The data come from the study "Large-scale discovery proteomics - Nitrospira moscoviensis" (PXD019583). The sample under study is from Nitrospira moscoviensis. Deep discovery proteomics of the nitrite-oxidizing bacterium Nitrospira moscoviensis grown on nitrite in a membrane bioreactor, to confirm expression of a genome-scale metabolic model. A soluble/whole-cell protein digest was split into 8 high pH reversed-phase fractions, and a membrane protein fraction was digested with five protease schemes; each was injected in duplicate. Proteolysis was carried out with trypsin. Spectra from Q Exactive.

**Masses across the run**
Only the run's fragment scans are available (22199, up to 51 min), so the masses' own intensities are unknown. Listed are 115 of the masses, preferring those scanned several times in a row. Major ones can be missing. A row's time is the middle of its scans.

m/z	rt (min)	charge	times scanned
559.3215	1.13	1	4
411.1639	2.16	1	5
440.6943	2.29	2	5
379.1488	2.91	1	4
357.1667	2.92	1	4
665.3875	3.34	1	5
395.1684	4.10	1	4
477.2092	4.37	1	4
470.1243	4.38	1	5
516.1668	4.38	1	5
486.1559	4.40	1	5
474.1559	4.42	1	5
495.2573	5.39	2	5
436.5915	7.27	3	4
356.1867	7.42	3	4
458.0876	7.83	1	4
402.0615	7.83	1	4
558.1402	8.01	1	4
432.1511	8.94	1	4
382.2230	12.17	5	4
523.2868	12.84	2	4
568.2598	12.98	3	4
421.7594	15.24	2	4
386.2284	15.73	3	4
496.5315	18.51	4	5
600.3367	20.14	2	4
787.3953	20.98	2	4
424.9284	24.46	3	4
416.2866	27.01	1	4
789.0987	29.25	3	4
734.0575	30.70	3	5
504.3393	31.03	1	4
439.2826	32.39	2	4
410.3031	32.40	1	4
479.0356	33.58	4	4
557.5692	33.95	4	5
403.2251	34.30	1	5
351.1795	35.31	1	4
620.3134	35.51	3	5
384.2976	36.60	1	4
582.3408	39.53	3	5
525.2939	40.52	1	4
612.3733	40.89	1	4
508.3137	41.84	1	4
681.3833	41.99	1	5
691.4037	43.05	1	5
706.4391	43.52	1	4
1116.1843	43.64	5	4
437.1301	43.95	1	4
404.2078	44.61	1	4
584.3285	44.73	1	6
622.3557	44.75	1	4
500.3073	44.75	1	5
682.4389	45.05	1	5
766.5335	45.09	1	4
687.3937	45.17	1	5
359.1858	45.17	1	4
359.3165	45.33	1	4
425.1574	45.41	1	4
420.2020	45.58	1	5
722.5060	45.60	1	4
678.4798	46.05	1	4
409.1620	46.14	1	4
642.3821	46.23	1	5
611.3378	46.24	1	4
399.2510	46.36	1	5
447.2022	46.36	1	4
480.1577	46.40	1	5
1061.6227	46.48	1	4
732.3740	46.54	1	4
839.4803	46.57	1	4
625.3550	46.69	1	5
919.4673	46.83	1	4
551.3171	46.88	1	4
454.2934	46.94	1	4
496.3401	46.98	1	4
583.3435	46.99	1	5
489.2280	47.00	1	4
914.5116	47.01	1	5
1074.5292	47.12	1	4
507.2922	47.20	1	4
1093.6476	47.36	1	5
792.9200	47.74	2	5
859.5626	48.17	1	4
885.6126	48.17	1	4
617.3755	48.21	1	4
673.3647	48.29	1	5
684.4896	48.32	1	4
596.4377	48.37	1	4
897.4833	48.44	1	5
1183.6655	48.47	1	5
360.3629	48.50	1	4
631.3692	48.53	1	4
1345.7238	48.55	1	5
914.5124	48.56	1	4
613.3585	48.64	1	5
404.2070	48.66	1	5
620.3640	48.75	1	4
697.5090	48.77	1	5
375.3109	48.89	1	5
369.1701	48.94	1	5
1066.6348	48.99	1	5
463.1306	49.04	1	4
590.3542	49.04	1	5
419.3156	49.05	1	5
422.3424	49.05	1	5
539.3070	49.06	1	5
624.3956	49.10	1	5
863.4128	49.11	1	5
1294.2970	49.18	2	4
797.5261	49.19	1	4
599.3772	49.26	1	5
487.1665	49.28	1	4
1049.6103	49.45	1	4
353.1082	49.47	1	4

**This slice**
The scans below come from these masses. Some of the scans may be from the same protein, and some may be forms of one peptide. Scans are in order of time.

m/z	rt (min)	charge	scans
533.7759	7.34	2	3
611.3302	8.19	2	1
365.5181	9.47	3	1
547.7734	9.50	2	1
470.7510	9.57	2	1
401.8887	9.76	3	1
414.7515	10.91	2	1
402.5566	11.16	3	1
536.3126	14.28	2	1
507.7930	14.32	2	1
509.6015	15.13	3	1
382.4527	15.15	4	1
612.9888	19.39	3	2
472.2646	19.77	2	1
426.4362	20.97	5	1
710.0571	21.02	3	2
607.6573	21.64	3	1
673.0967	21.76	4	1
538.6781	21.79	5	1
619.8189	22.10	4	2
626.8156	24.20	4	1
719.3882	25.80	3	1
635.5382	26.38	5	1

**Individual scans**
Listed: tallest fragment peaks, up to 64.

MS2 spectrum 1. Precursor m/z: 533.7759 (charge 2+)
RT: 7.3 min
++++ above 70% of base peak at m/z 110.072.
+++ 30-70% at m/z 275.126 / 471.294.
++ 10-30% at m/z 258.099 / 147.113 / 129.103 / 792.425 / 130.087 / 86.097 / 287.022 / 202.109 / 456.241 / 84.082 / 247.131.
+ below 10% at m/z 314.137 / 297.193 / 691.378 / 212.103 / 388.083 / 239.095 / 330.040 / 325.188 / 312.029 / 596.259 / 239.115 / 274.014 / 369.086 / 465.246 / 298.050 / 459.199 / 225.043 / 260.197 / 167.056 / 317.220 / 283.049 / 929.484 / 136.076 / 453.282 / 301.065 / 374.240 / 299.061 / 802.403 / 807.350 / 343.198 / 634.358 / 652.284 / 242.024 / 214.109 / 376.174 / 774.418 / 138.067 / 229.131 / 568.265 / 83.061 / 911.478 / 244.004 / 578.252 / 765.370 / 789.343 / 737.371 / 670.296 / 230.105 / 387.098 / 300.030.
Possible sequences:
1) HHTGYPGGLK (confidence 99%)
Source protein: Large ribosomal subunit protein uL13 (rplM, A0A0K2GC42)
Marked peaks: 84.082 imm K-NH3, 86.097 imm L/I, 110.072 imm H, 129.103 y1-H2O, 130.087 y1-NH3, 136.076 imm Y, 147.113 y1, 212.103 internal PGG, 239.115 internal HT, 247.131 a2, 260.197 y2, 275.126 b2, 317.220 y3, 325.188 internal PGGL, 374.240 y4, 376.174 b3, 456.241 y9-H2O 2+, 459.199 internal HTGY, 465.246 y9 2+, 471.294 y5, 568.265 a5, 578.252 b5-H2O, 596.259 b5, 634.358 y6, 691.378 y7, 774.418 y8-H2O, 789.343 b8-H2O, 792.425 y8, 807.350 b8, 911.478 y9-H2O, 929.484 y9

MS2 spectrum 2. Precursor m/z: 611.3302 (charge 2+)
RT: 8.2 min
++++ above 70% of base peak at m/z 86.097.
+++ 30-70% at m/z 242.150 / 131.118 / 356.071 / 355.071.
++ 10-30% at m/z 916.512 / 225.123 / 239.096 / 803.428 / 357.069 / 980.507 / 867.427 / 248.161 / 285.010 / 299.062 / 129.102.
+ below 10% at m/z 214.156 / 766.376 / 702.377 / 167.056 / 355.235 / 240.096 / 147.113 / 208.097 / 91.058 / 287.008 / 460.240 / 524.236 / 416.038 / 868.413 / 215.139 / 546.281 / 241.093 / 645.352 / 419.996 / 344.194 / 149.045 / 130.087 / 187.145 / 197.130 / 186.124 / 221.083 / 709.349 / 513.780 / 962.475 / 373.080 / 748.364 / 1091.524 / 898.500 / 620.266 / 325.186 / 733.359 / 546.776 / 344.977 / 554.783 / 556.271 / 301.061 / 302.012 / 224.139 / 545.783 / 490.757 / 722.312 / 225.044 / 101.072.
Possible sequences:
1) IQLTGGKM(ox)ETK (confidence 99%)
Source protein: Large ribosomal subunit protein uL13 (rplM, A0A0K2GC42)
Marked peaks: 86.097 imm L/I, 101.072 imm Q, 129.102 y1-H2O, 130.087 y1-NH3, 147.113 y1, 186.124 internal GK, 187.145 internal LT-CO, 197.130 internal LT-H2O, 214.156 a2, 215.139 internal LT, 224.139 b2-H2O, 225.123 b2-NH3, 242.150 b2, 248.161 y2, 344.194 internal TGGK, 355.235 b3, 460.240 y4-CH4SO, 490.757 y9 2+, 524.236 y4, 545.783 y10-H2O 2+, 546.281 y10-NH3 2+, 554.783 y10 2+, 645.352 y6-CH4SO, 702.377 y7-CH4SO, 709.349 y6, 748.364 y7-H2O, 766.376 y7, 803.428 y8-CH4SO, 867.427 y8, 916.512 y9-CH4SO, 980.507 y9, 1091.524 y10-NH3

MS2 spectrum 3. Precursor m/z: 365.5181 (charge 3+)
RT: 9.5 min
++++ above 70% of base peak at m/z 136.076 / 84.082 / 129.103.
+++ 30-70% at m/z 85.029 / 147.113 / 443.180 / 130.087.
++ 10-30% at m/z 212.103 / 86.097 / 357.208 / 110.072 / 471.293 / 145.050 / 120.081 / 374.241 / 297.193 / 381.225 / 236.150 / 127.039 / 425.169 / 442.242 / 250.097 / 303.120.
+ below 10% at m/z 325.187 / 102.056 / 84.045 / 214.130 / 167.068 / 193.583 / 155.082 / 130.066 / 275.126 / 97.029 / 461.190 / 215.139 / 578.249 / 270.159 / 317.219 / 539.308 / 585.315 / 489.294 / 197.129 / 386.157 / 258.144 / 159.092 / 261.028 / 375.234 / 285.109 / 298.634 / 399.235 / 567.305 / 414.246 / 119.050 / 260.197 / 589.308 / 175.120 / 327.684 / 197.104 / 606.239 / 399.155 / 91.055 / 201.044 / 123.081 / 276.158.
Compared with scan 1, this peptide measures about 28.00 Da heavier. The peaks in common include that scan's y1, y2, y3, y4 and y5. Moved by the same mass: that scan's b2 to 303.120.
Possible sequences:
1) (fo)-HHTGYPGGLK (confidence 90%)
Source protein: Large ribosomal subunit protein uL13 (rplM, A0A0K2GC42)
Marked peaks: 84.082 imm K-NH3, 86.097 imm L/I, 110.072 imm H, 129.103 y1-H2O, 130.087 y1-NH3, 136.076 imm Y, 147.113 y1, 155.082 internal PG, 193.583 b3-H2O 2+, 212.103 internal PGG, 236.150 y5 2+, 260.197 y2, 275.126 a2, 285.109 b2-H2O, 303.120 b2, 317.219 y3, 325.187 internal PGGL, 374.241 y4, 386.157 b3-H2O, 443.180 b4-H2O, 461.190 b4, 471.293 y5, 606.239 b5-H2O

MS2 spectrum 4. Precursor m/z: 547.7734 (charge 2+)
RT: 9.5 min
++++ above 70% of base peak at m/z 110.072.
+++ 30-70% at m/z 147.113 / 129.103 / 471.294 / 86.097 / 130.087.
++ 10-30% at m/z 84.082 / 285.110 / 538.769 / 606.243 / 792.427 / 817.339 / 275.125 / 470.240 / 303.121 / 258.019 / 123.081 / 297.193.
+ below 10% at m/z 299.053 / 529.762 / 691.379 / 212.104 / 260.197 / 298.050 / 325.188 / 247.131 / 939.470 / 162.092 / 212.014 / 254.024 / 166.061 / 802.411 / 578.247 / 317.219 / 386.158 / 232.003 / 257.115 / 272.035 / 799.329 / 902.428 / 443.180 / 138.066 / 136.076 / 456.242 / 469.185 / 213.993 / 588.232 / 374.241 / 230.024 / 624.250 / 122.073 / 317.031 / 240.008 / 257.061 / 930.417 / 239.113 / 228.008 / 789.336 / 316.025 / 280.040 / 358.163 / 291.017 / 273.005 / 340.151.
Same neutral mass as scan 3, in a different charge state and at about the same time. The peaks in common include that scan's b2, y1, y2, y3, y4 and y5.
Possible sequences:
1) (fo)-HHTGYPGGLK (confidence 90%)
Source protein: Large ribosomal subunit protein uL13 (rplM, A0A0K2GC42)
Marked peaks: 84.082 imm K-NH3, 86.097 imm L/I, 110.072 imm H, 129.103 y1-H2O, 130.087 y1-NH3, 136.076 imm Y, 138.066 a1, 147.113 y1, 166.061 b1, 212.104 internal PGG, 239.113 internal HT, 260.197 y2, 275.125 a2, 285.110 b2-H2O, 303.121 b2, 317.219 y3, 325.188 internal PGGL, 374.241 y4, 386.158 b3-H2O, 443.180 b4-H2O, 456.242 y9-H2O 2+, 471.294 y5, 538.769 precursor-H2O 2+, 606.243 b5-H2O, 624.250 b5, 691.379 y7, 792.427 y8, 817.339 b8-H2O, 930.417 b9-H2O

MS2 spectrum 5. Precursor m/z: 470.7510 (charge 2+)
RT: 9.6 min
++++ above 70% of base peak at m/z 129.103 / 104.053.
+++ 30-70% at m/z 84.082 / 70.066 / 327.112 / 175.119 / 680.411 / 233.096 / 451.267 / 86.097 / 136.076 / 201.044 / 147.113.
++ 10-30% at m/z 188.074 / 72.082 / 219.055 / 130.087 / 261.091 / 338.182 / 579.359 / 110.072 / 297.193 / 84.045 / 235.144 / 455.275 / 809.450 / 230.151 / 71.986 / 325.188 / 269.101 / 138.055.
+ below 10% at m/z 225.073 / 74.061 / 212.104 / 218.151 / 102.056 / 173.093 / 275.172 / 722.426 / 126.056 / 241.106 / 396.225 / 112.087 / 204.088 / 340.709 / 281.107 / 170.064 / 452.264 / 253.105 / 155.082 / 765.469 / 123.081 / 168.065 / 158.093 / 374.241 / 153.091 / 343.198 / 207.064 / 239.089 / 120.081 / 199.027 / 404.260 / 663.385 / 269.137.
Possible sequences:
1) METKLYR (confidence 99%)
Source protein: Large ribosomal subunit protein uL13 (rplM, A0A0K2GC42)
Marked peaks: 74.061 imm T, 84.045 imm E-H2O, 84.082 imm K-NH3, 86.097 imm L/I, 102.056 imm E, 104.053 imm M, 112.087 imm R-NH3, 136.076 imm Y, 158.093 y1-NH3, 175.119 y1, 233.096 a2, 261.091 b2, 338.182 y2, 340.709 y5 2+, 396.225 y6-H2O 2+, 451.267 y3, 579.359 y4, 663.385 y5-NH3, 680.411 y5, 809.450 y6

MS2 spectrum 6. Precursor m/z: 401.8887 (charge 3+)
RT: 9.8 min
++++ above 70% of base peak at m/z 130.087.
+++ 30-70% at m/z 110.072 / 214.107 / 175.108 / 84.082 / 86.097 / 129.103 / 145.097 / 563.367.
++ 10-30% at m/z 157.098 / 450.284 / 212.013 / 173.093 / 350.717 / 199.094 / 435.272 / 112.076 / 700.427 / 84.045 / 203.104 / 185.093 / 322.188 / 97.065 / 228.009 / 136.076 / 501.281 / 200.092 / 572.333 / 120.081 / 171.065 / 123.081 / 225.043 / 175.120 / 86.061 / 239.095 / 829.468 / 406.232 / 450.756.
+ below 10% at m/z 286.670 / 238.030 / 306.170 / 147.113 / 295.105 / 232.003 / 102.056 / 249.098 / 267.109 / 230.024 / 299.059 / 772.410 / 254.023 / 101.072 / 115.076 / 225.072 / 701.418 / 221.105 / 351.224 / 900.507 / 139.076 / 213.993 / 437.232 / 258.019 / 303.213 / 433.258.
Possible sequences:
1) TTTAEHLFRK (confidence 99%)
Source protein: Large ribosomal subunit protein uL13 (rplM, A0A0K2GC42)
Marked peaks: 84.045 imm E-H2O, 84.082 imm K-NH3, 86.097 imm L/I, 102.056 imm E, 110.072 imm H, 120.081 imm F, 129.103 y1-H2O, 130.087 y1-NH3, 145.097 internal TA-CO, 147.113 y1, 173.093 internal TA, 175.108 a2, 185.093 b2-H2O, 203.104 b2, 249.098 internal EH-H2O, 267.109 internal EH, 303.213 y2, 350.717 y5 2+, 406.232 y6-H2O 2+, 433.258 y3-NH3, 450.284 y3, 450.756 y7 2+, 501.281 y8 2+, 563.367 y4, 700.427 y5, 829.468 y6, 900.507 y7

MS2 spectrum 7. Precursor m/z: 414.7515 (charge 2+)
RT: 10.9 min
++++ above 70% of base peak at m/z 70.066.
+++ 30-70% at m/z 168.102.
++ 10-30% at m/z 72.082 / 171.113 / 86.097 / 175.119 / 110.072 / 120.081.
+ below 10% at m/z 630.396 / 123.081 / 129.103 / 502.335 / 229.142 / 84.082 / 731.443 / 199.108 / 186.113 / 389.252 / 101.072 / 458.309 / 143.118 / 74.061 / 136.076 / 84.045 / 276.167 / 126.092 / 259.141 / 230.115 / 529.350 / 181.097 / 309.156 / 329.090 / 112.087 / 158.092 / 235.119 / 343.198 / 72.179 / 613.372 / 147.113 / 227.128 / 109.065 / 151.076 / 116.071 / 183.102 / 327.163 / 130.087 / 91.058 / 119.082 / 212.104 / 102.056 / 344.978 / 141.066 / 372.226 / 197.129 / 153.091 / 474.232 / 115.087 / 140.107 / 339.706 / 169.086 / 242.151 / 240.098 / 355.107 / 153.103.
Possible sequences:
1) PTQLLTR (confidence 99%)
Source protein: Large ribosomal subunit protein uL13 (rplM, A0A0K2GC42)
Marked peaks: 70.066 imm P, 74.061 imm T, 84.045 imm Q-NH3, 86.097 imm L/I, 101.072 imm Q, 112.087 imm R-NH3, 158.092 y1-NH3, 171.113 a2, 175.119 y1, 181.097 b2-H2O, 199.108 b2, 212.104 internal TQ-H2O, 230.115 internal TQ, 242.151 internal QL, 259.141 y2-NH3, 276.167 y2, 309.156 b3-H2O, 343.198 internal TQL, 372.226 y3-NH3, 389.252 y3, 502.335 y4, 613.372 y5-NH3, 630.396 y5, 731.443 y6

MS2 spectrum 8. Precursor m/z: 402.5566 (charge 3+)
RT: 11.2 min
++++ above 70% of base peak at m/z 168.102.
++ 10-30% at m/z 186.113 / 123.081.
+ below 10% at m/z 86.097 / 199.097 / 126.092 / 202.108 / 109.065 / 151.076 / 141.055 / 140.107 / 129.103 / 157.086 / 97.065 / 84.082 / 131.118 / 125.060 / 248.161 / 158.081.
Possible sequences:
1) IQLTGGKMETK (confidence 60%)
Source protein: Large ribosomal subunit protein uL13 (rplM, A0A0K2GC42), if the peptide is right
Marked peaks: 84.082 imm K-NH3, 86.097 imm L/I, 129.103 y1-H2O, 248.161 y2

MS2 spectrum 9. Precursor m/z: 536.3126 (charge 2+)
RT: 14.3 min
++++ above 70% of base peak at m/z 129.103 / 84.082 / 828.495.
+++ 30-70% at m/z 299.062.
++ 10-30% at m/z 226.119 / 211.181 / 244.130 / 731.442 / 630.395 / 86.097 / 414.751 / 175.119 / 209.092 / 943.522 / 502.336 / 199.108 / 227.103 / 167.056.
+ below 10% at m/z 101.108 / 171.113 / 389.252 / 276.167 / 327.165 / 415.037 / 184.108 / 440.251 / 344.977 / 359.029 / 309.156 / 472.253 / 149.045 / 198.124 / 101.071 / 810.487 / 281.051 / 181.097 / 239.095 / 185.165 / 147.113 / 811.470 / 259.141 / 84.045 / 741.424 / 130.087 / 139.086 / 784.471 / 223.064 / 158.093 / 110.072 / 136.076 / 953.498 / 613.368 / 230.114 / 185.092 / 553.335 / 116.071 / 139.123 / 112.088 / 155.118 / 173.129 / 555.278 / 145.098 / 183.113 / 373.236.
Compared with scan 7, the neutral mass is about 243.12 Da heavier. Shared peaks include that scan's y1, y2, y3, y4, y5 and y6.
Possible sequences:
1) KDPTQLLTR (confidence 99%)
Source protein: Large ribosomal subunit protein uL13 (rplM, A0A0K2GC42)
Marked peaks: 84.045 imm Q-NH3, 84.082 imm K-NH3, 86.097 imm L/I, 101.071 imm Q, 101.108 a1, 112.088 imm R-NH3, 158.093 y1-NH3, 171.113 internal PT-CO, 175.119 y1, 181.097 internal PT-H2O, 199.108 internal PT, 226.119 b2-H2O, 227.103 b2-NH3, 230.114 internal TQ, 244.130 b2, 259.141 y2-NH3, 276.167 y2, 309.156 internal PTQ-H2O, 327.165 internal PTQ, 389.252 y3, 414.751 y7 2+, 440.251 b8-H2O 2+, 502.336 y4, 553.335 internal PTQLL, 613.368 y5-NH3, 630.395 y5, 731.442 y6, 810.487 y7-H2O, 811.470 y7-NH3, 828.495 y7, 943.522 y8

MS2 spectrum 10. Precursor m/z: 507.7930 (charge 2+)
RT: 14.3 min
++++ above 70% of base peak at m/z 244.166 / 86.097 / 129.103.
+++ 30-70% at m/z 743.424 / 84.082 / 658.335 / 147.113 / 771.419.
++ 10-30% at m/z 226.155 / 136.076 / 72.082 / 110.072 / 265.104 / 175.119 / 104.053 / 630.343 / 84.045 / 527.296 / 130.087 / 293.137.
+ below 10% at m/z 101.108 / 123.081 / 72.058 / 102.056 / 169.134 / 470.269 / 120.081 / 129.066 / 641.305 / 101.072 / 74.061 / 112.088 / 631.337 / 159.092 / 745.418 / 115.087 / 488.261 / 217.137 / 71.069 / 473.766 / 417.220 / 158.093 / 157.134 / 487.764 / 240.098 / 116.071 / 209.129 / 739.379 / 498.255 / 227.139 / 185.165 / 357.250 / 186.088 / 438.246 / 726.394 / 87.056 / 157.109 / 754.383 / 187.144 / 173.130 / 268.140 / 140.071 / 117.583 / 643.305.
Possible sequences:
1) RAIEGMLPK (confidence 99%)
Source protein: Large ribosomal subunit protein uL13 (rplM, A0A0K2GC42)
Marked peaks: 84.045 imm E-H2O, 84.082 imm K-NH3, 86.097 imm L/I, 101.108 imm K, 102.056 imm E, 104.053 imm M, 112.088 imm R-NH3, 129.103 y1-H2O, 130.087 y1-NH3, 147.113 y1, 226.155 y2-H2O, 227.139 y2-NH3, 244.166 y2, 357.250 y3, 470.269 b4, 527.296 b5, 630.343 a6, 641.305 b6-NH3, 658.335 b6, 743.424 a7, 771.419 b7

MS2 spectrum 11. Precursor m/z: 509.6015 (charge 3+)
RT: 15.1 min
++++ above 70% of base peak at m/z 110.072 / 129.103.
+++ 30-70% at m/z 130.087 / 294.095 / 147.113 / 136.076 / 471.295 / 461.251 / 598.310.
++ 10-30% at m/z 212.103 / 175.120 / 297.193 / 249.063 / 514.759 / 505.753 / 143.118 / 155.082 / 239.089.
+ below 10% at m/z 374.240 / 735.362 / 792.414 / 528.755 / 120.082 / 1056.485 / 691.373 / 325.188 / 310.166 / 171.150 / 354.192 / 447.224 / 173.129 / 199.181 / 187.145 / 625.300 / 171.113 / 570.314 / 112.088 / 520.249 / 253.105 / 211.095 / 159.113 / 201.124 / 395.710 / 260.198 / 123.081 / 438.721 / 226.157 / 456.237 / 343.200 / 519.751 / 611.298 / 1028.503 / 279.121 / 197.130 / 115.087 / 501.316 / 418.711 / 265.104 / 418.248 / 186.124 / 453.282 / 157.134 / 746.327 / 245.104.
Against scan 3, this peptide measures about 432.25 Da heavier. The peaks in common include scan 3's y1, y2, y4 and y5. Moved by the same mass: that scan's b2 to 735.362 (b5 here).
Possible sequences:
1) (fo)-LYRHHTGYPGGLK (confidence 85%)
Source protein: Large ribosomal subunit protein uL13 (rplM, A0A0K2GC42)
Marked peaks: 110.072 imm H, 112.088 imm R-NH3, 129.103 y1-H2O, 130.087 y1-NH3, 136.076 imm Y, 143.118 internal GL-CO, 147.113 y1, 155.082 internal PG, 159.113 y3 2+, 171.113 internal GL, 212.103 internal PGG, 260.198 y2, 325.188 internal PGGL, 374.240 y4, 418.711 b6 2+, 447.224 b7 2+, 456.237 y9-H2O 2+, 461.251 b3, 471.295 y5, 519.751 b8-H2O 2+, 520.249 b8-NH3 2+, 528.755 b8 2+, 570.314 a4, 598.310 b4, 625.300 b11-H2O 2+, 691.373 y7, 735.362 b5, 792.414 y8, 1028.503 a8, 1056.485 b8

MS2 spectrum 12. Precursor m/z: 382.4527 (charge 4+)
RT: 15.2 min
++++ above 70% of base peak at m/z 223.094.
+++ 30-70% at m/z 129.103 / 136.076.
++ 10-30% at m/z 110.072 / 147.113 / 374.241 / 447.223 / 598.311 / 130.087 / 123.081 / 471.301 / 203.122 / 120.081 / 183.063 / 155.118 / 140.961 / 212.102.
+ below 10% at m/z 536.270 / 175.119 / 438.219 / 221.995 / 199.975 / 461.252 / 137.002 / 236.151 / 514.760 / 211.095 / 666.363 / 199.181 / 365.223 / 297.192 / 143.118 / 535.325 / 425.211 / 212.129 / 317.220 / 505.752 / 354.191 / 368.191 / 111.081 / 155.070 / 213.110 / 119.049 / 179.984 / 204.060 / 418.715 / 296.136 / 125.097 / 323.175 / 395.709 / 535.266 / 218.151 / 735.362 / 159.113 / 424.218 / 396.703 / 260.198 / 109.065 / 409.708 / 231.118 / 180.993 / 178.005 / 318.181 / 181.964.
Same neutral mass as scan 11, at another charge and at about the same time. The peaks in common include that scan's b3, b4, b6 2+, b7 2+, y1, y2, y3 2+ and y4.
Possible sequences:
1) (fo)-LYRHHTGYPGGLK (confidence 85%)
Source protein: Large ribosomal subunit protein uL13 (rplM, A0A0K2GC42)
Marked peaks: 110.072 imm H, 129.103 y1-H2O, 130.087 y1-NH3, 136.076 imm Y, 147.113 y1, 159.113 y3 2+, 212.102 internal PGG, 236.151 y5 2+, 260.198 y2, 296.136 internal HTG, 317.220 y3, 368.191 b5 2+, 374.241 y4, 409.708 b6-H2O 2+, 418.715 b6 2+, 438.219 b7-H2O 2+, 447.223 b7 2+, 461.252 b3, 598.311 b4

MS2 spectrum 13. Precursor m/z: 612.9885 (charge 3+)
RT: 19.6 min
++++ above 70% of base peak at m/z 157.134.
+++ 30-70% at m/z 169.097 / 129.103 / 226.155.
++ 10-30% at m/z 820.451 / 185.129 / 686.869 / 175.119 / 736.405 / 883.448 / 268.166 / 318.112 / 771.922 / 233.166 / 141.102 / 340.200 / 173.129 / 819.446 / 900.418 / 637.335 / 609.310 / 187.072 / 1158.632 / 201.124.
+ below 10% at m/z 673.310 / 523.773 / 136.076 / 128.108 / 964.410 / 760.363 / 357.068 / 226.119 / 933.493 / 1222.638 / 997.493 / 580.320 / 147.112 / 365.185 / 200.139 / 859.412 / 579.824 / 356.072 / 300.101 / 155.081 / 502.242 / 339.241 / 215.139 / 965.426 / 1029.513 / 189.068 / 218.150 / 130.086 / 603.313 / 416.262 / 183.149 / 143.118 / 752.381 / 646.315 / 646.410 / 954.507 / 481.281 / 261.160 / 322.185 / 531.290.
Possible sequences:
1) AIEGMLPKNPLGNHM(ox)AK (confidence 99%)
Source protein: Large ribosomal subunit protein uL13 (rplM, A0A0K2GC42)
Marked peaks: 129.103 y1-H2O, 130.086 y1-NH3, 147.112 y1, 157.134 a2, 185.129 b2, 200.139 y2-H2O, 201.124 y2-NH3, 218.150 y2, 268.166 internal PLG, 300.101 internal EGM-H2O, 318.112 internal EGM, 339.241 internal LPK, 340.200 internal PKN, 365.185 y3, 603.313 y11-NH3 2+, 609.310 y6-CH4SO, 673.310 y6, 819.446 y8-CH4SO, 883.448 y8, 933.493 y9-CH4SO, 954.507 b9, 997.493 y9, 1222.638 y11

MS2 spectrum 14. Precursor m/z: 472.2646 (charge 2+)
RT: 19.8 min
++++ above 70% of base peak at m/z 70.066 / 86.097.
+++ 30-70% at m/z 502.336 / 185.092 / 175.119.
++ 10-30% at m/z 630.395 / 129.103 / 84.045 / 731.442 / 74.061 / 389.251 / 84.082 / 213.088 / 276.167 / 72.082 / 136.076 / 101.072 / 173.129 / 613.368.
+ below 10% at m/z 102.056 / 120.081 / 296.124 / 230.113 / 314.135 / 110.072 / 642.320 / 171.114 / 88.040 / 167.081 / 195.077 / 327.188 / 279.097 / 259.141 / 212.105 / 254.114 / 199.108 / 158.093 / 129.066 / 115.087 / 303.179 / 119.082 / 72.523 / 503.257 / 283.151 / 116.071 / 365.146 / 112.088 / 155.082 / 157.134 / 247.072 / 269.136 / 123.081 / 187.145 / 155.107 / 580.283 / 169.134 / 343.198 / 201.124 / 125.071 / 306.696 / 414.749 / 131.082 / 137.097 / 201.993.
Against scan 7, this peptide measures about 115.03 Da heavier. Shared peaks include that scan's y1, y2, y3, y4, y5 and y6. Shifted by that mass: that scan's b2 to 314.135 (b3 here).
Possible sequences:
1) DPTQLLTR (confidence 99%)
Source protein: Large ribosomal subunit protein uL13 (rplM, A0A0K2GC42)
Marked peaks: 70.066 imm P, 74.061 imm T, 84.045 imm Q-NH3, 86.097 imm L/I, 88.040 a1, 101.072 imm Q, 112.088 imm R-NH3, 158.093 y1-NH3, 171.114 internal PT-CO, 175.119 y1, 185.092 a2, 195.077 b2-H2O, 199.108 internal PT, 212.105 internal TQ-H2O, 213.088 b2, 230.113 internal TQ, 259.141 y2-NH3, 276.167 y2, 296.124 b3-H2O, 306.696 y5-H2O 2+, 314.135 b3, 343.198 internal TQL, 389.251 y3, 414.749 y7 2+, 502.336 y4, 613.368 y5-NH3, 630.395 y5, 731.442 y6

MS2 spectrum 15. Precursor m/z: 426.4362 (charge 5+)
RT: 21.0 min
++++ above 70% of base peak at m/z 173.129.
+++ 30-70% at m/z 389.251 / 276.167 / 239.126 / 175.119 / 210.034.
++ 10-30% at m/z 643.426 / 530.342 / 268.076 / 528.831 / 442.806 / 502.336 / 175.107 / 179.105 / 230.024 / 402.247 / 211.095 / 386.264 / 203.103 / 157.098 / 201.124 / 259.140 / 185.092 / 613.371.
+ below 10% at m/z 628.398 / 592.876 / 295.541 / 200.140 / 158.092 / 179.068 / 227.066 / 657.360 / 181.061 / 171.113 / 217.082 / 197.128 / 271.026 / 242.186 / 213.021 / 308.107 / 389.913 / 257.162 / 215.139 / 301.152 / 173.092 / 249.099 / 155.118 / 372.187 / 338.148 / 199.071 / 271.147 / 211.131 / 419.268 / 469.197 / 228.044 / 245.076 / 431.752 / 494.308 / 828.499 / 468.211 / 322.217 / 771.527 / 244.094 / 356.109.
Relative to scan 9, the neutral mass is about 1056.53 Da heavier. Recurring here: scan 9's y1, y2, y3, y4 and y7.
Possible sequences:
1) TTTAEHLFRKDPTQLLTR (confidence 90%)
Source protein: Large ribosomal subunit protein uL13 (rplM, A0A0K2GC42)
Marked peaks: 158.092 y1-NH3, 175.107 a2, 175.119 y1, 185.092 b2-H2O, 203.103 b2, 259.140 y2-NH3, 276.167 y2, 338.148 internal AEH, 389.251 y3, 502.336 y4, 613.371 y5-NH3, 828.499 y7

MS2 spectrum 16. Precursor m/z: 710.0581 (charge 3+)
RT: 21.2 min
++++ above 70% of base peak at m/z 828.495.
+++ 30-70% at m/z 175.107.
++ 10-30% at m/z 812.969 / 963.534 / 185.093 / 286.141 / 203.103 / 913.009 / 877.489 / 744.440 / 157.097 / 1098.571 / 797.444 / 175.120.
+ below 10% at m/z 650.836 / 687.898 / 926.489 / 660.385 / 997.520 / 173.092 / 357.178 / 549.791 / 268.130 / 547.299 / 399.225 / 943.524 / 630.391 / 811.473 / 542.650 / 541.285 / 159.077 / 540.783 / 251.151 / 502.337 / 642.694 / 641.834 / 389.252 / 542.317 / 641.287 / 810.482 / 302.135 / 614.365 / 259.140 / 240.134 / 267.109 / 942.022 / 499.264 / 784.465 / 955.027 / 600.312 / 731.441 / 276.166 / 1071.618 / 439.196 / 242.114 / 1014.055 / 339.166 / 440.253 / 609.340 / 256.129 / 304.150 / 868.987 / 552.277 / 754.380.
The same neutral mass as scan 15, in a different charge state and at about the same time. Recurring here: scan 15's b2, y1, y2, y3, y4 and y7.
Possible sequences:
1) TTTAEHLFRKDPTQLLTR (confidence 99%)
Source protein: Large ribosomal subunit protein uL13 (rplM, A0A0K2GC42)
Marked peaks: 173.092 internal TA, 175.107 a2, 175.120 y1, 185.093 b2-H2O, 203.103 b2, 251.151 internal HL, 259.140 y2-NH3, 267.109 internal EH, 276.166 y2, 286.141 b3-H2O, 302.135 internal TAE, 304.150 b3, 357.178 b4-H2O, 389.252 y3, 439.196 internal TAEH, 440.253 internal PTQL, 502.337 y4, 547.299 internal FRKD, 614.365 y10 2+, 630.391 y5, 641.287 b6, 641.834 b11-H2O 2+, 642.694 y16 3+, 650.836 b11 2+, 687.898 y11 2+, 731.441 y6, 744.440 y12 2+, 754.380 b7, 810.482 y7-H2O, 811.473 y7-NH3, 812.969 y13 2+, 828.495 y7, 868.987 y14-NH3 2+, 877.489 y14 2+, 913.009 y15 2+, 926.489 y8-NH3, 943.524 y8, 955.027 y16-NH3 2+, 963.534 y16 2+, 1014.055 y17 2+, 1071.618 y9

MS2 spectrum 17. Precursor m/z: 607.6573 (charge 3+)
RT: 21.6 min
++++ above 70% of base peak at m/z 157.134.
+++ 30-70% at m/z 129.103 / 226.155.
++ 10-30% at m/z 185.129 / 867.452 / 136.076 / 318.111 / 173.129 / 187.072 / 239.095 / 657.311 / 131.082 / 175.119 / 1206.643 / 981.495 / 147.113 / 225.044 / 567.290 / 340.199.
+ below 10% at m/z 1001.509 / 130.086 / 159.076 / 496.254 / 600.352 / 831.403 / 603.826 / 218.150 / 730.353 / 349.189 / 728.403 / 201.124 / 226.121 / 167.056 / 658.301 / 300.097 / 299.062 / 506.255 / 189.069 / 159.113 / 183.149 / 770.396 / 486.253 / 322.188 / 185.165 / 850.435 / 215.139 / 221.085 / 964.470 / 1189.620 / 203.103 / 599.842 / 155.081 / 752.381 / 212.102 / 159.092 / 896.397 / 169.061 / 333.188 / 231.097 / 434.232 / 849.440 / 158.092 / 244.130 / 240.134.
Against scan 13, the neutral mass is about 15.99 Da lighter. Shared peaks include scan 13's b2, y1 and y2. Shifted by that mass: scan 13's y3 to 349.189, y6 to 657.311, y8 to 867.452, y9 to 981.495, y11 to 1206.643.
Possible sequences:
1) AIEGMLPKNPLGNHMAK (confidence 99%)
Source protein: Large ribosomal subunit protein uL13 (rplM, A0A0K2GC42)
Marked peaks: 129.103 y1-H2O, 130.086 y1-NH3, 147.113 y1, 157.134 a2, 185.129 b2, 201.124 y2-NH3, 218.150 y2, 318.111 internal EGM, 340.199 internal PKN, 349.189 y3, 434.232 y8 2+, 486.253 y4, 603.826 y11 2+, 657.311 y6, 770.396 y7, 850.435 y8-NH3, 867.452 y8, 964.470 y9-NH3, 981.495 y9, 1189.620 y11-NH3, 1206.643 y11
Apparently also in the isolation window: SATESVDKGLTYAYTGR, charge 3, m/z 606.97; its peaks: 159.076 b2, 175.119 y1, 333.188 y3, 496.254 y4, 567.290 y5, 730.353 y6, 831.403 y7, 1001.509 y9

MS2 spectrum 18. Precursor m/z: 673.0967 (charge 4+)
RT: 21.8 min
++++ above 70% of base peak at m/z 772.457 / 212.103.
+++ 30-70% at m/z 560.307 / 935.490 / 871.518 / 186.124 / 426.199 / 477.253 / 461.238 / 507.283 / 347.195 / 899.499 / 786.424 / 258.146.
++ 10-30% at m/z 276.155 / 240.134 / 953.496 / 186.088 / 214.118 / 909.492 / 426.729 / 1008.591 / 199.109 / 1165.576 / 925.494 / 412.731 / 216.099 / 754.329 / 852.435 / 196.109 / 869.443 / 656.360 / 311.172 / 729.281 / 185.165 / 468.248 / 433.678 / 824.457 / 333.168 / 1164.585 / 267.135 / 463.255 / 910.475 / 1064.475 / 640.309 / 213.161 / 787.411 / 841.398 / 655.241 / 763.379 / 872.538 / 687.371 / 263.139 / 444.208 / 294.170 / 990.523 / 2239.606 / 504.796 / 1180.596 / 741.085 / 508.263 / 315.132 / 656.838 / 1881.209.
Possible sequences:
1) (fo)-GKHRPTFTPNVDMGDHVVIVNAEK (confidence 85%)
Source protein: Large ribosomal subunit protein uL13 (rplM, A0A0K2GC42)
Marked peaks: 185.165 internal VI-CO, 186.088 internal NA, 186.124 a2, 196.109 b2-H2O, 199.109 internal PT, 212.103 internal PN, 213.161 internal VI, 214.118 b2, 258.146 y2-H2O, 276.155 y2, 294.170 internal HR, 311.172 internal PNV, 315.132 internal NAE, 333.168 b3-H2O, 347.195 y3, 426.199 internal PNVD, 426.729 b7 2+, 444.208 y4-NH3, 461.238 y4, 468.248 b8-H2O 2+, 477.253 b8 2+, 504.796 y9 2+, 507.283 b4, 560.307 y5, 656.360 y6-NH3, 687.371 b6-H2O, 763.379 y14 2+, 772.457 y7, 824.457 a7, 841.398 b15 2+, 852.435 b7, 871.518 y8, 935.490 b8-H2O, 953.496 b8, 1008.591 y9, 1164.585 b10

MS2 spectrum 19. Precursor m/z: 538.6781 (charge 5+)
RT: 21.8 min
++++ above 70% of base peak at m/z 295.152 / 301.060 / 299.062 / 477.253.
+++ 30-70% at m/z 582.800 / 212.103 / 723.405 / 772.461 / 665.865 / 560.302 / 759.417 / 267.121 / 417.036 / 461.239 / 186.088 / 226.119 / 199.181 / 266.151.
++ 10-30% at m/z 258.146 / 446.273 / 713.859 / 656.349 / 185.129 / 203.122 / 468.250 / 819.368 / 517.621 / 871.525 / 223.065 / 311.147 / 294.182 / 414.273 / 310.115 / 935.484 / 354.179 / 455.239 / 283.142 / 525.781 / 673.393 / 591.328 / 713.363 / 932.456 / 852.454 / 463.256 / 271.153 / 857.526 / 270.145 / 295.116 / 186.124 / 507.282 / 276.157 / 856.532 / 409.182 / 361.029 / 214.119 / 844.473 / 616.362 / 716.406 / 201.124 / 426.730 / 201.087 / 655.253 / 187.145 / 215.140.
Same neutral mass as scan 18, at another charge and at about the same time. Recurring here: scan 18's b7, b7 2+, b8 2+, y2, y4, y5, y7 and y8.
Possible sequences:
1) (fo)-GKHRPTFTPNVDMGDHVVIVNAEK (confidence 55%)
2) GK(fo)HRPTFTPNVDMGDHVVIVNAEK (confidence 5%)
Positional isomers that this scan does not fully resolve.
Source protein: Large ribosomal subunit protein uL13 (rplM, A0A0K2GC42), if the peptide is right
Marked peaks for the leading candidate: 186.124 a2, 214.119 b2, 258.146 y2-H2O, 276.157 y2, 310.115 internal GDH, 426.730 b7 2+, 461.239 y4, 468.250 b8-H2O 2+, 477.253 b8 2+, 507.282 b4, 525.781 b9 2+, 560.302 y5, 582.800 b10 2+, 656.349 y12 2+, 673.393 y6, 713.859 y13 2+, 772.461 y7, 852.454 b7, 871.525 y8, 935.484 b8-H2O

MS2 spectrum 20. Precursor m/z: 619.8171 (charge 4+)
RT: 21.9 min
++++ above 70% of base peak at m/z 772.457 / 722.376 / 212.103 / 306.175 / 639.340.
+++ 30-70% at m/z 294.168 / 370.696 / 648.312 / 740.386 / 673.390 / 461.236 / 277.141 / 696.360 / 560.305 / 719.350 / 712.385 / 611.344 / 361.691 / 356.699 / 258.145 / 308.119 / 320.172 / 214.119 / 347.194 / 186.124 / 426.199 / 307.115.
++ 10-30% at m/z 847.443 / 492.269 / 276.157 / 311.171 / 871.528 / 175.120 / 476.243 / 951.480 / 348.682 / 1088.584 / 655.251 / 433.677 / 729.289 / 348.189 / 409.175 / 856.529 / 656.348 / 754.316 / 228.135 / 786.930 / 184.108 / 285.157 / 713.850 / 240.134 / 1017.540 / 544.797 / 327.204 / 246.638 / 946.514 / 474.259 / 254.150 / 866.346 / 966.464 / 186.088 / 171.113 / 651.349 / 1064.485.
Compared with scan 18, the neutral mass is about 213.12 Da lighter. The peaks in common include scan 18's y2, y3, y4, y5, y7 and y8. Moved by the same mass, divided by the ion's charge: that scan's b4 to 294.168 (b2 here), b7 2+ to 320.172 (b5 2+ here), b8 to 740.386 (b6 here), b8 2+ to 370.696 (b6 2+ here), b10 to 951.480 (b8 here).
Possible sequences:
1) HRPTFTPNVDMGDHVVIVNAEK (confidence 99%)
Source protein: Large ribosomal subunit protein uL13 (rplM, A0A0K2GC42)
Marked peaks: 184.108 internal PN-CO, 186.088 internal NA, 186.124 internal NV-CO, 212.103 internal PN, 214.119 internal NV, 246.638 b4 2+, 258.145 y2-H2O, 276.157 y2, 277.141 b2-NH3, 285.157 internal VNA, 294.168 b2, 311.171 b5-H2O 2+, 320.172 b5 2+, 327.204 internal IVN, 347.194 y3, 361.691 b6-H2O 2+, 370.696 b6 2+, 426.199 internal PNVD, 461.236 y4, 474.259 b4-H2O, 476.243 b8 2+, 492.269 b4, 560.305 y5, 611.344 a5, 639.340 b5, 673.390 y6, 712.385 a6, 713.850 y13 2+, 722.376 b6-H2O, 740.386 b6, 772.457 y7, 871.528 y8, 951.480 b8

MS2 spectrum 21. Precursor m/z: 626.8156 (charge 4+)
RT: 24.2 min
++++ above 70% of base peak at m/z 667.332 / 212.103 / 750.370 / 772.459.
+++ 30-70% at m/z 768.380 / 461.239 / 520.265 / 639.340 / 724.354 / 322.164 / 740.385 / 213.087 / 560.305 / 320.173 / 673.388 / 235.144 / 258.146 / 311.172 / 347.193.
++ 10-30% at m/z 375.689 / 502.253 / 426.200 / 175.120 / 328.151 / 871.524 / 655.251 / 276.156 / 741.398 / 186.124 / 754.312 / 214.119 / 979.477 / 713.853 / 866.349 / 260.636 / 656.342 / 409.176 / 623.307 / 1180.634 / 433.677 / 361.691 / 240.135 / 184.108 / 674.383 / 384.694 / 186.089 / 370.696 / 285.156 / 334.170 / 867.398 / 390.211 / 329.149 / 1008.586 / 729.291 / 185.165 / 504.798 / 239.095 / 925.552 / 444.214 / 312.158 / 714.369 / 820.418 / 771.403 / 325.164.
Against scan 20, the neutral mass is about 27.99 Da heavier. The peaks in common include that scan's y2, y3, y4, y5, y6, y7, y8 and y13 2+. Moved by the same mass, divided by the ion's charge: scan 20's b2 to 322.164, b4 to 520.265, b4 2+ to 260.636, b5 to 667.332, b5 2+ to 334.170.
Possible sequences:
1) (fo)-HRPTFTPNVDMGDHVVIVNAEK (confidence 90%)
Source protein: Large ribosomal subunit protein uL13 (rplM, A0A0K2GC42)
Marked peaks: 184.108 internal PN-CO, 186.089 internal NA, 186.124 internal NV-CO, 212.103 internal PN, 214.119 internal NV, 258.146 y2-H2O, 260.636 b4 2+, 276.156 y2, 285.156 internal VNA, 311.172 internal PNV, 322.164 b2, 325.164 b5-H2O 2+, 329.149 internal NVD, 334.170 b5 2+, 347.193 y3, 375.689 b6-H2O 2+, 384.694 b6 2+, 426.200 internal PNVD, 444.214 y4-NH3, 461.239 y4, 502.253 b4-H2O, 504.798 y9 2+, 520.265 b4, 560.305 y5, 639.340 a5, 656.342 y12 2+, 667.332 b5, 673.388 y6, 713.853 y13 2+, 740.385 a6, 750.370 b6-H2O, 768.380 b6, 772.459 y7, 820.418 y15 2+, 871.524 y8, 979.477 b8, 1008.586 y9, 1180.634 y11

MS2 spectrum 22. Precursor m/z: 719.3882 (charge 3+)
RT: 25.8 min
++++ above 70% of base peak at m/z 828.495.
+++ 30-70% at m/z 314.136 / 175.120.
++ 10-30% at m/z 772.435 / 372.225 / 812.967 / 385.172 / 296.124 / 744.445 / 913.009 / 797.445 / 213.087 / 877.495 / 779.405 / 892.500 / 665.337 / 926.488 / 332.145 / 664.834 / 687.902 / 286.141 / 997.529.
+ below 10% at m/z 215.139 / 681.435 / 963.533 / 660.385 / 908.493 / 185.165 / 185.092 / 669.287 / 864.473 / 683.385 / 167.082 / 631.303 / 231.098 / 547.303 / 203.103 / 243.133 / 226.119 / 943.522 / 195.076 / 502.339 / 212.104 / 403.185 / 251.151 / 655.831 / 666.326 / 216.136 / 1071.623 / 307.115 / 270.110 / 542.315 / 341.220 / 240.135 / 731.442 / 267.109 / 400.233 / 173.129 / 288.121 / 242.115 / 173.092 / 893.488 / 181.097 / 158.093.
Against scan 16, the neutral mass is about 27.99 Da heavier. Shared peaks include scan 16's y8, y9, y11 2+, y12 2+, y13 2+, y14 2+, y15 2+ and y16 2+. Shifted by that mass, divided by the ion's charge: scan 16's b2 to 231.098, b3 to 332.145, b6 to 669.287, b11 2+ to 664.834.
Possible sequences:
1) (fo)-TTTAEHLFRKDPTQLLTR (confidence 90%)
Source protein: Large ribosomal subunit protein uL13 (rplM, A0A0K2GC42)
Marked peaks: 158.093 y1-NH3, 173.092 internal TA, 175.120 y1, 203.103 a2, 213.087 b2-H2O, 215.139 internal LT, 231.098 b2, 251.151 internal HL, 267.109 internal EH, 314.136 b3-H2O, 332.145 b3, 372.225 y3-NH3, 385.172 b4-H2O, 400.233 internal RKD, 403.185 b4, 502.339 y4, 547.303 internal FRKD, 655.831 b11-H2O 2+, 664.834 b11 2+, 665.337 b11 2+ iso1, 669.287 b6, 687.902 y11 2+, 731.442 y6, 744.445 y12 2+, 812.967 y13 2+, 828.495 y7, 877.495 y14 2+, 913.009 y15 2+, 926.488 y8-NH3, 943.522 y8, 963.533 y16 2+, 1071.623 y9

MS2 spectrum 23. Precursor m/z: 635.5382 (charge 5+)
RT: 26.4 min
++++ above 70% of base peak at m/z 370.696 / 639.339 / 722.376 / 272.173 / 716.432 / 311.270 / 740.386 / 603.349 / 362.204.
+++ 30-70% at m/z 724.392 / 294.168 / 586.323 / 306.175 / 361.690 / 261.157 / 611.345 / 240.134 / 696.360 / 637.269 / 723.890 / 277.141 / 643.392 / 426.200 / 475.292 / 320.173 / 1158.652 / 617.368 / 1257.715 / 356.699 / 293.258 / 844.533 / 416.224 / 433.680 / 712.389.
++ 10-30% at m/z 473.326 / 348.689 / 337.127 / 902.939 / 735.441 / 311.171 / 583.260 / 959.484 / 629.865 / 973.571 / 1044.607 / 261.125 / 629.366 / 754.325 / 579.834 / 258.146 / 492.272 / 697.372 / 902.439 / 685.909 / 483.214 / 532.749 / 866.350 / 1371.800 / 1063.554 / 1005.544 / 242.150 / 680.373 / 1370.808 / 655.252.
Compared with scan 20, this peptide measures about 697.42 Da heavier. Recurring here: that scan's b2, b4, b5, b5 2+, b6 and b6 2+. Shifted by that mass: scan 20's y2 to 973.571 (y9 here), y3 to 1044.607 (y10 here), y4 to 1158.652 (y11 here), y5 to 1257.715 (y12 here), y6 to 1370.808 (y13 here).
Possible sequences:
1) HRPTFTPNVDMGDHVVIVNAEKIQLTGGK (confidence 99%)
Source protein: Large ribosomal subunit protein uL13 (rplM, A0A0K2GC42)
Marked peaks: 240.134 internal EK-H2O, 242.150 internal IQ, 258.146 internal EK, 261.157 y3, 277.141 b2-NH3, 294.168 b2, 311.171 b5-H2O 2+, 320.173 b5 2+, 361.690 b6-H2O 2+, 362.204 y4, 370.696 b6 2+, 426.200 internal PNVD, 475.292 y5, 492.272 b4, 579.834 y11 2+, 586.323 y6-NH3, 603.349 y6, 611.345 a5, 629.366 y12 2+, 629.865 y12 2+ iso1, 639.339 b5, 685.909 y13 2+, 712.389 a6, 716.432 y7, 722.376 b6-H2O, 735.441 y14 2+, 740.386 b6, 844.533 y8, 902.439 b16 2+, 902.939 b16 2+ iso1, 973.571 y9, 1044.607 y10, 1158.652 y11, 1257.715 y12, 1370.808 y13, 1371.800 y13 iso1

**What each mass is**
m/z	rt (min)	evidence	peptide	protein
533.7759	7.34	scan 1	HHTGYPGGLK	rplM
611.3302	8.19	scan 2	IQLTGGKM(ox)ETK	rplM
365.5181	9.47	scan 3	(fo)-HHTGYPGGLK	rplM
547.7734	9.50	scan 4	(fo)-HHTGYPGGLK	rplM
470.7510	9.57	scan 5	METKLYR	rplM
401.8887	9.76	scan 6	TTTAEHLFRK	rplM
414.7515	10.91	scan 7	PTQLLTR	rplM
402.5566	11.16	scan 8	IQLTGGKMETK (uncertain)	rplM, if the peptide is right
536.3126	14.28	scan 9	KDPTQLLTR	rplM
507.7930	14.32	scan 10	RAIEGMLPK	rplM
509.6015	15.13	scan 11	(fo)-LYRHHTGYPGGLK	rplM
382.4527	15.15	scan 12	(fo)-LYRHHTGYPGGLK	rplM
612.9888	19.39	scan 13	AIEGMLPKNPLGNHM(ox)AK	rplM
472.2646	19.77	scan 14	DPTQLLTR	rplM
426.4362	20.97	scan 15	TTTAEHLFRKDPTQLLTR	rplM
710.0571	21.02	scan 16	TTTAEHLFRKDPTQLLTR	rplM
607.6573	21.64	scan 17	AIEGMLPKNPLGNHMAK	rplM
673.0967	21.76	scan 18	(fo)-GKHRPTFTPNVDMGDHVVIVNAEK	rplM
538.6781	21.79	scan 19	(fo)-GKHRPTFTPNVDMGDHVVIVNAEK (uncertain)	rplM, if the peptide is right
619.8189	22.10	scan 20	HRPTFTPNVDMGDHVVIVNAEK	rplM
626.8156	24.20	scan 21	(fo)-HRPTFTPNVDMGDHVVIVNAEK	rplM
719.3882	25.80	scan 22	(fo)-TTTAEHLFRKDPTQLLTR	rplM
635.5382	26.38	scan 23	HRPTFTPNVDMGDHVVIVNAEKIQLTGGK	rplM

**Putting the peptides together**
- Scans 1, 2, 3, 4, 5, 6, 7, 9, 10, 11, 12, 13, 14, 15, 16, 17, 18, 20, 21, 22 and 23: 14 peptides of Large ribosomal subunit protein uL13 (rplM, A0A0K2GC42). These scans cover residues 38-120 of its 142 residues. Scans 8 and 19 may belong here too.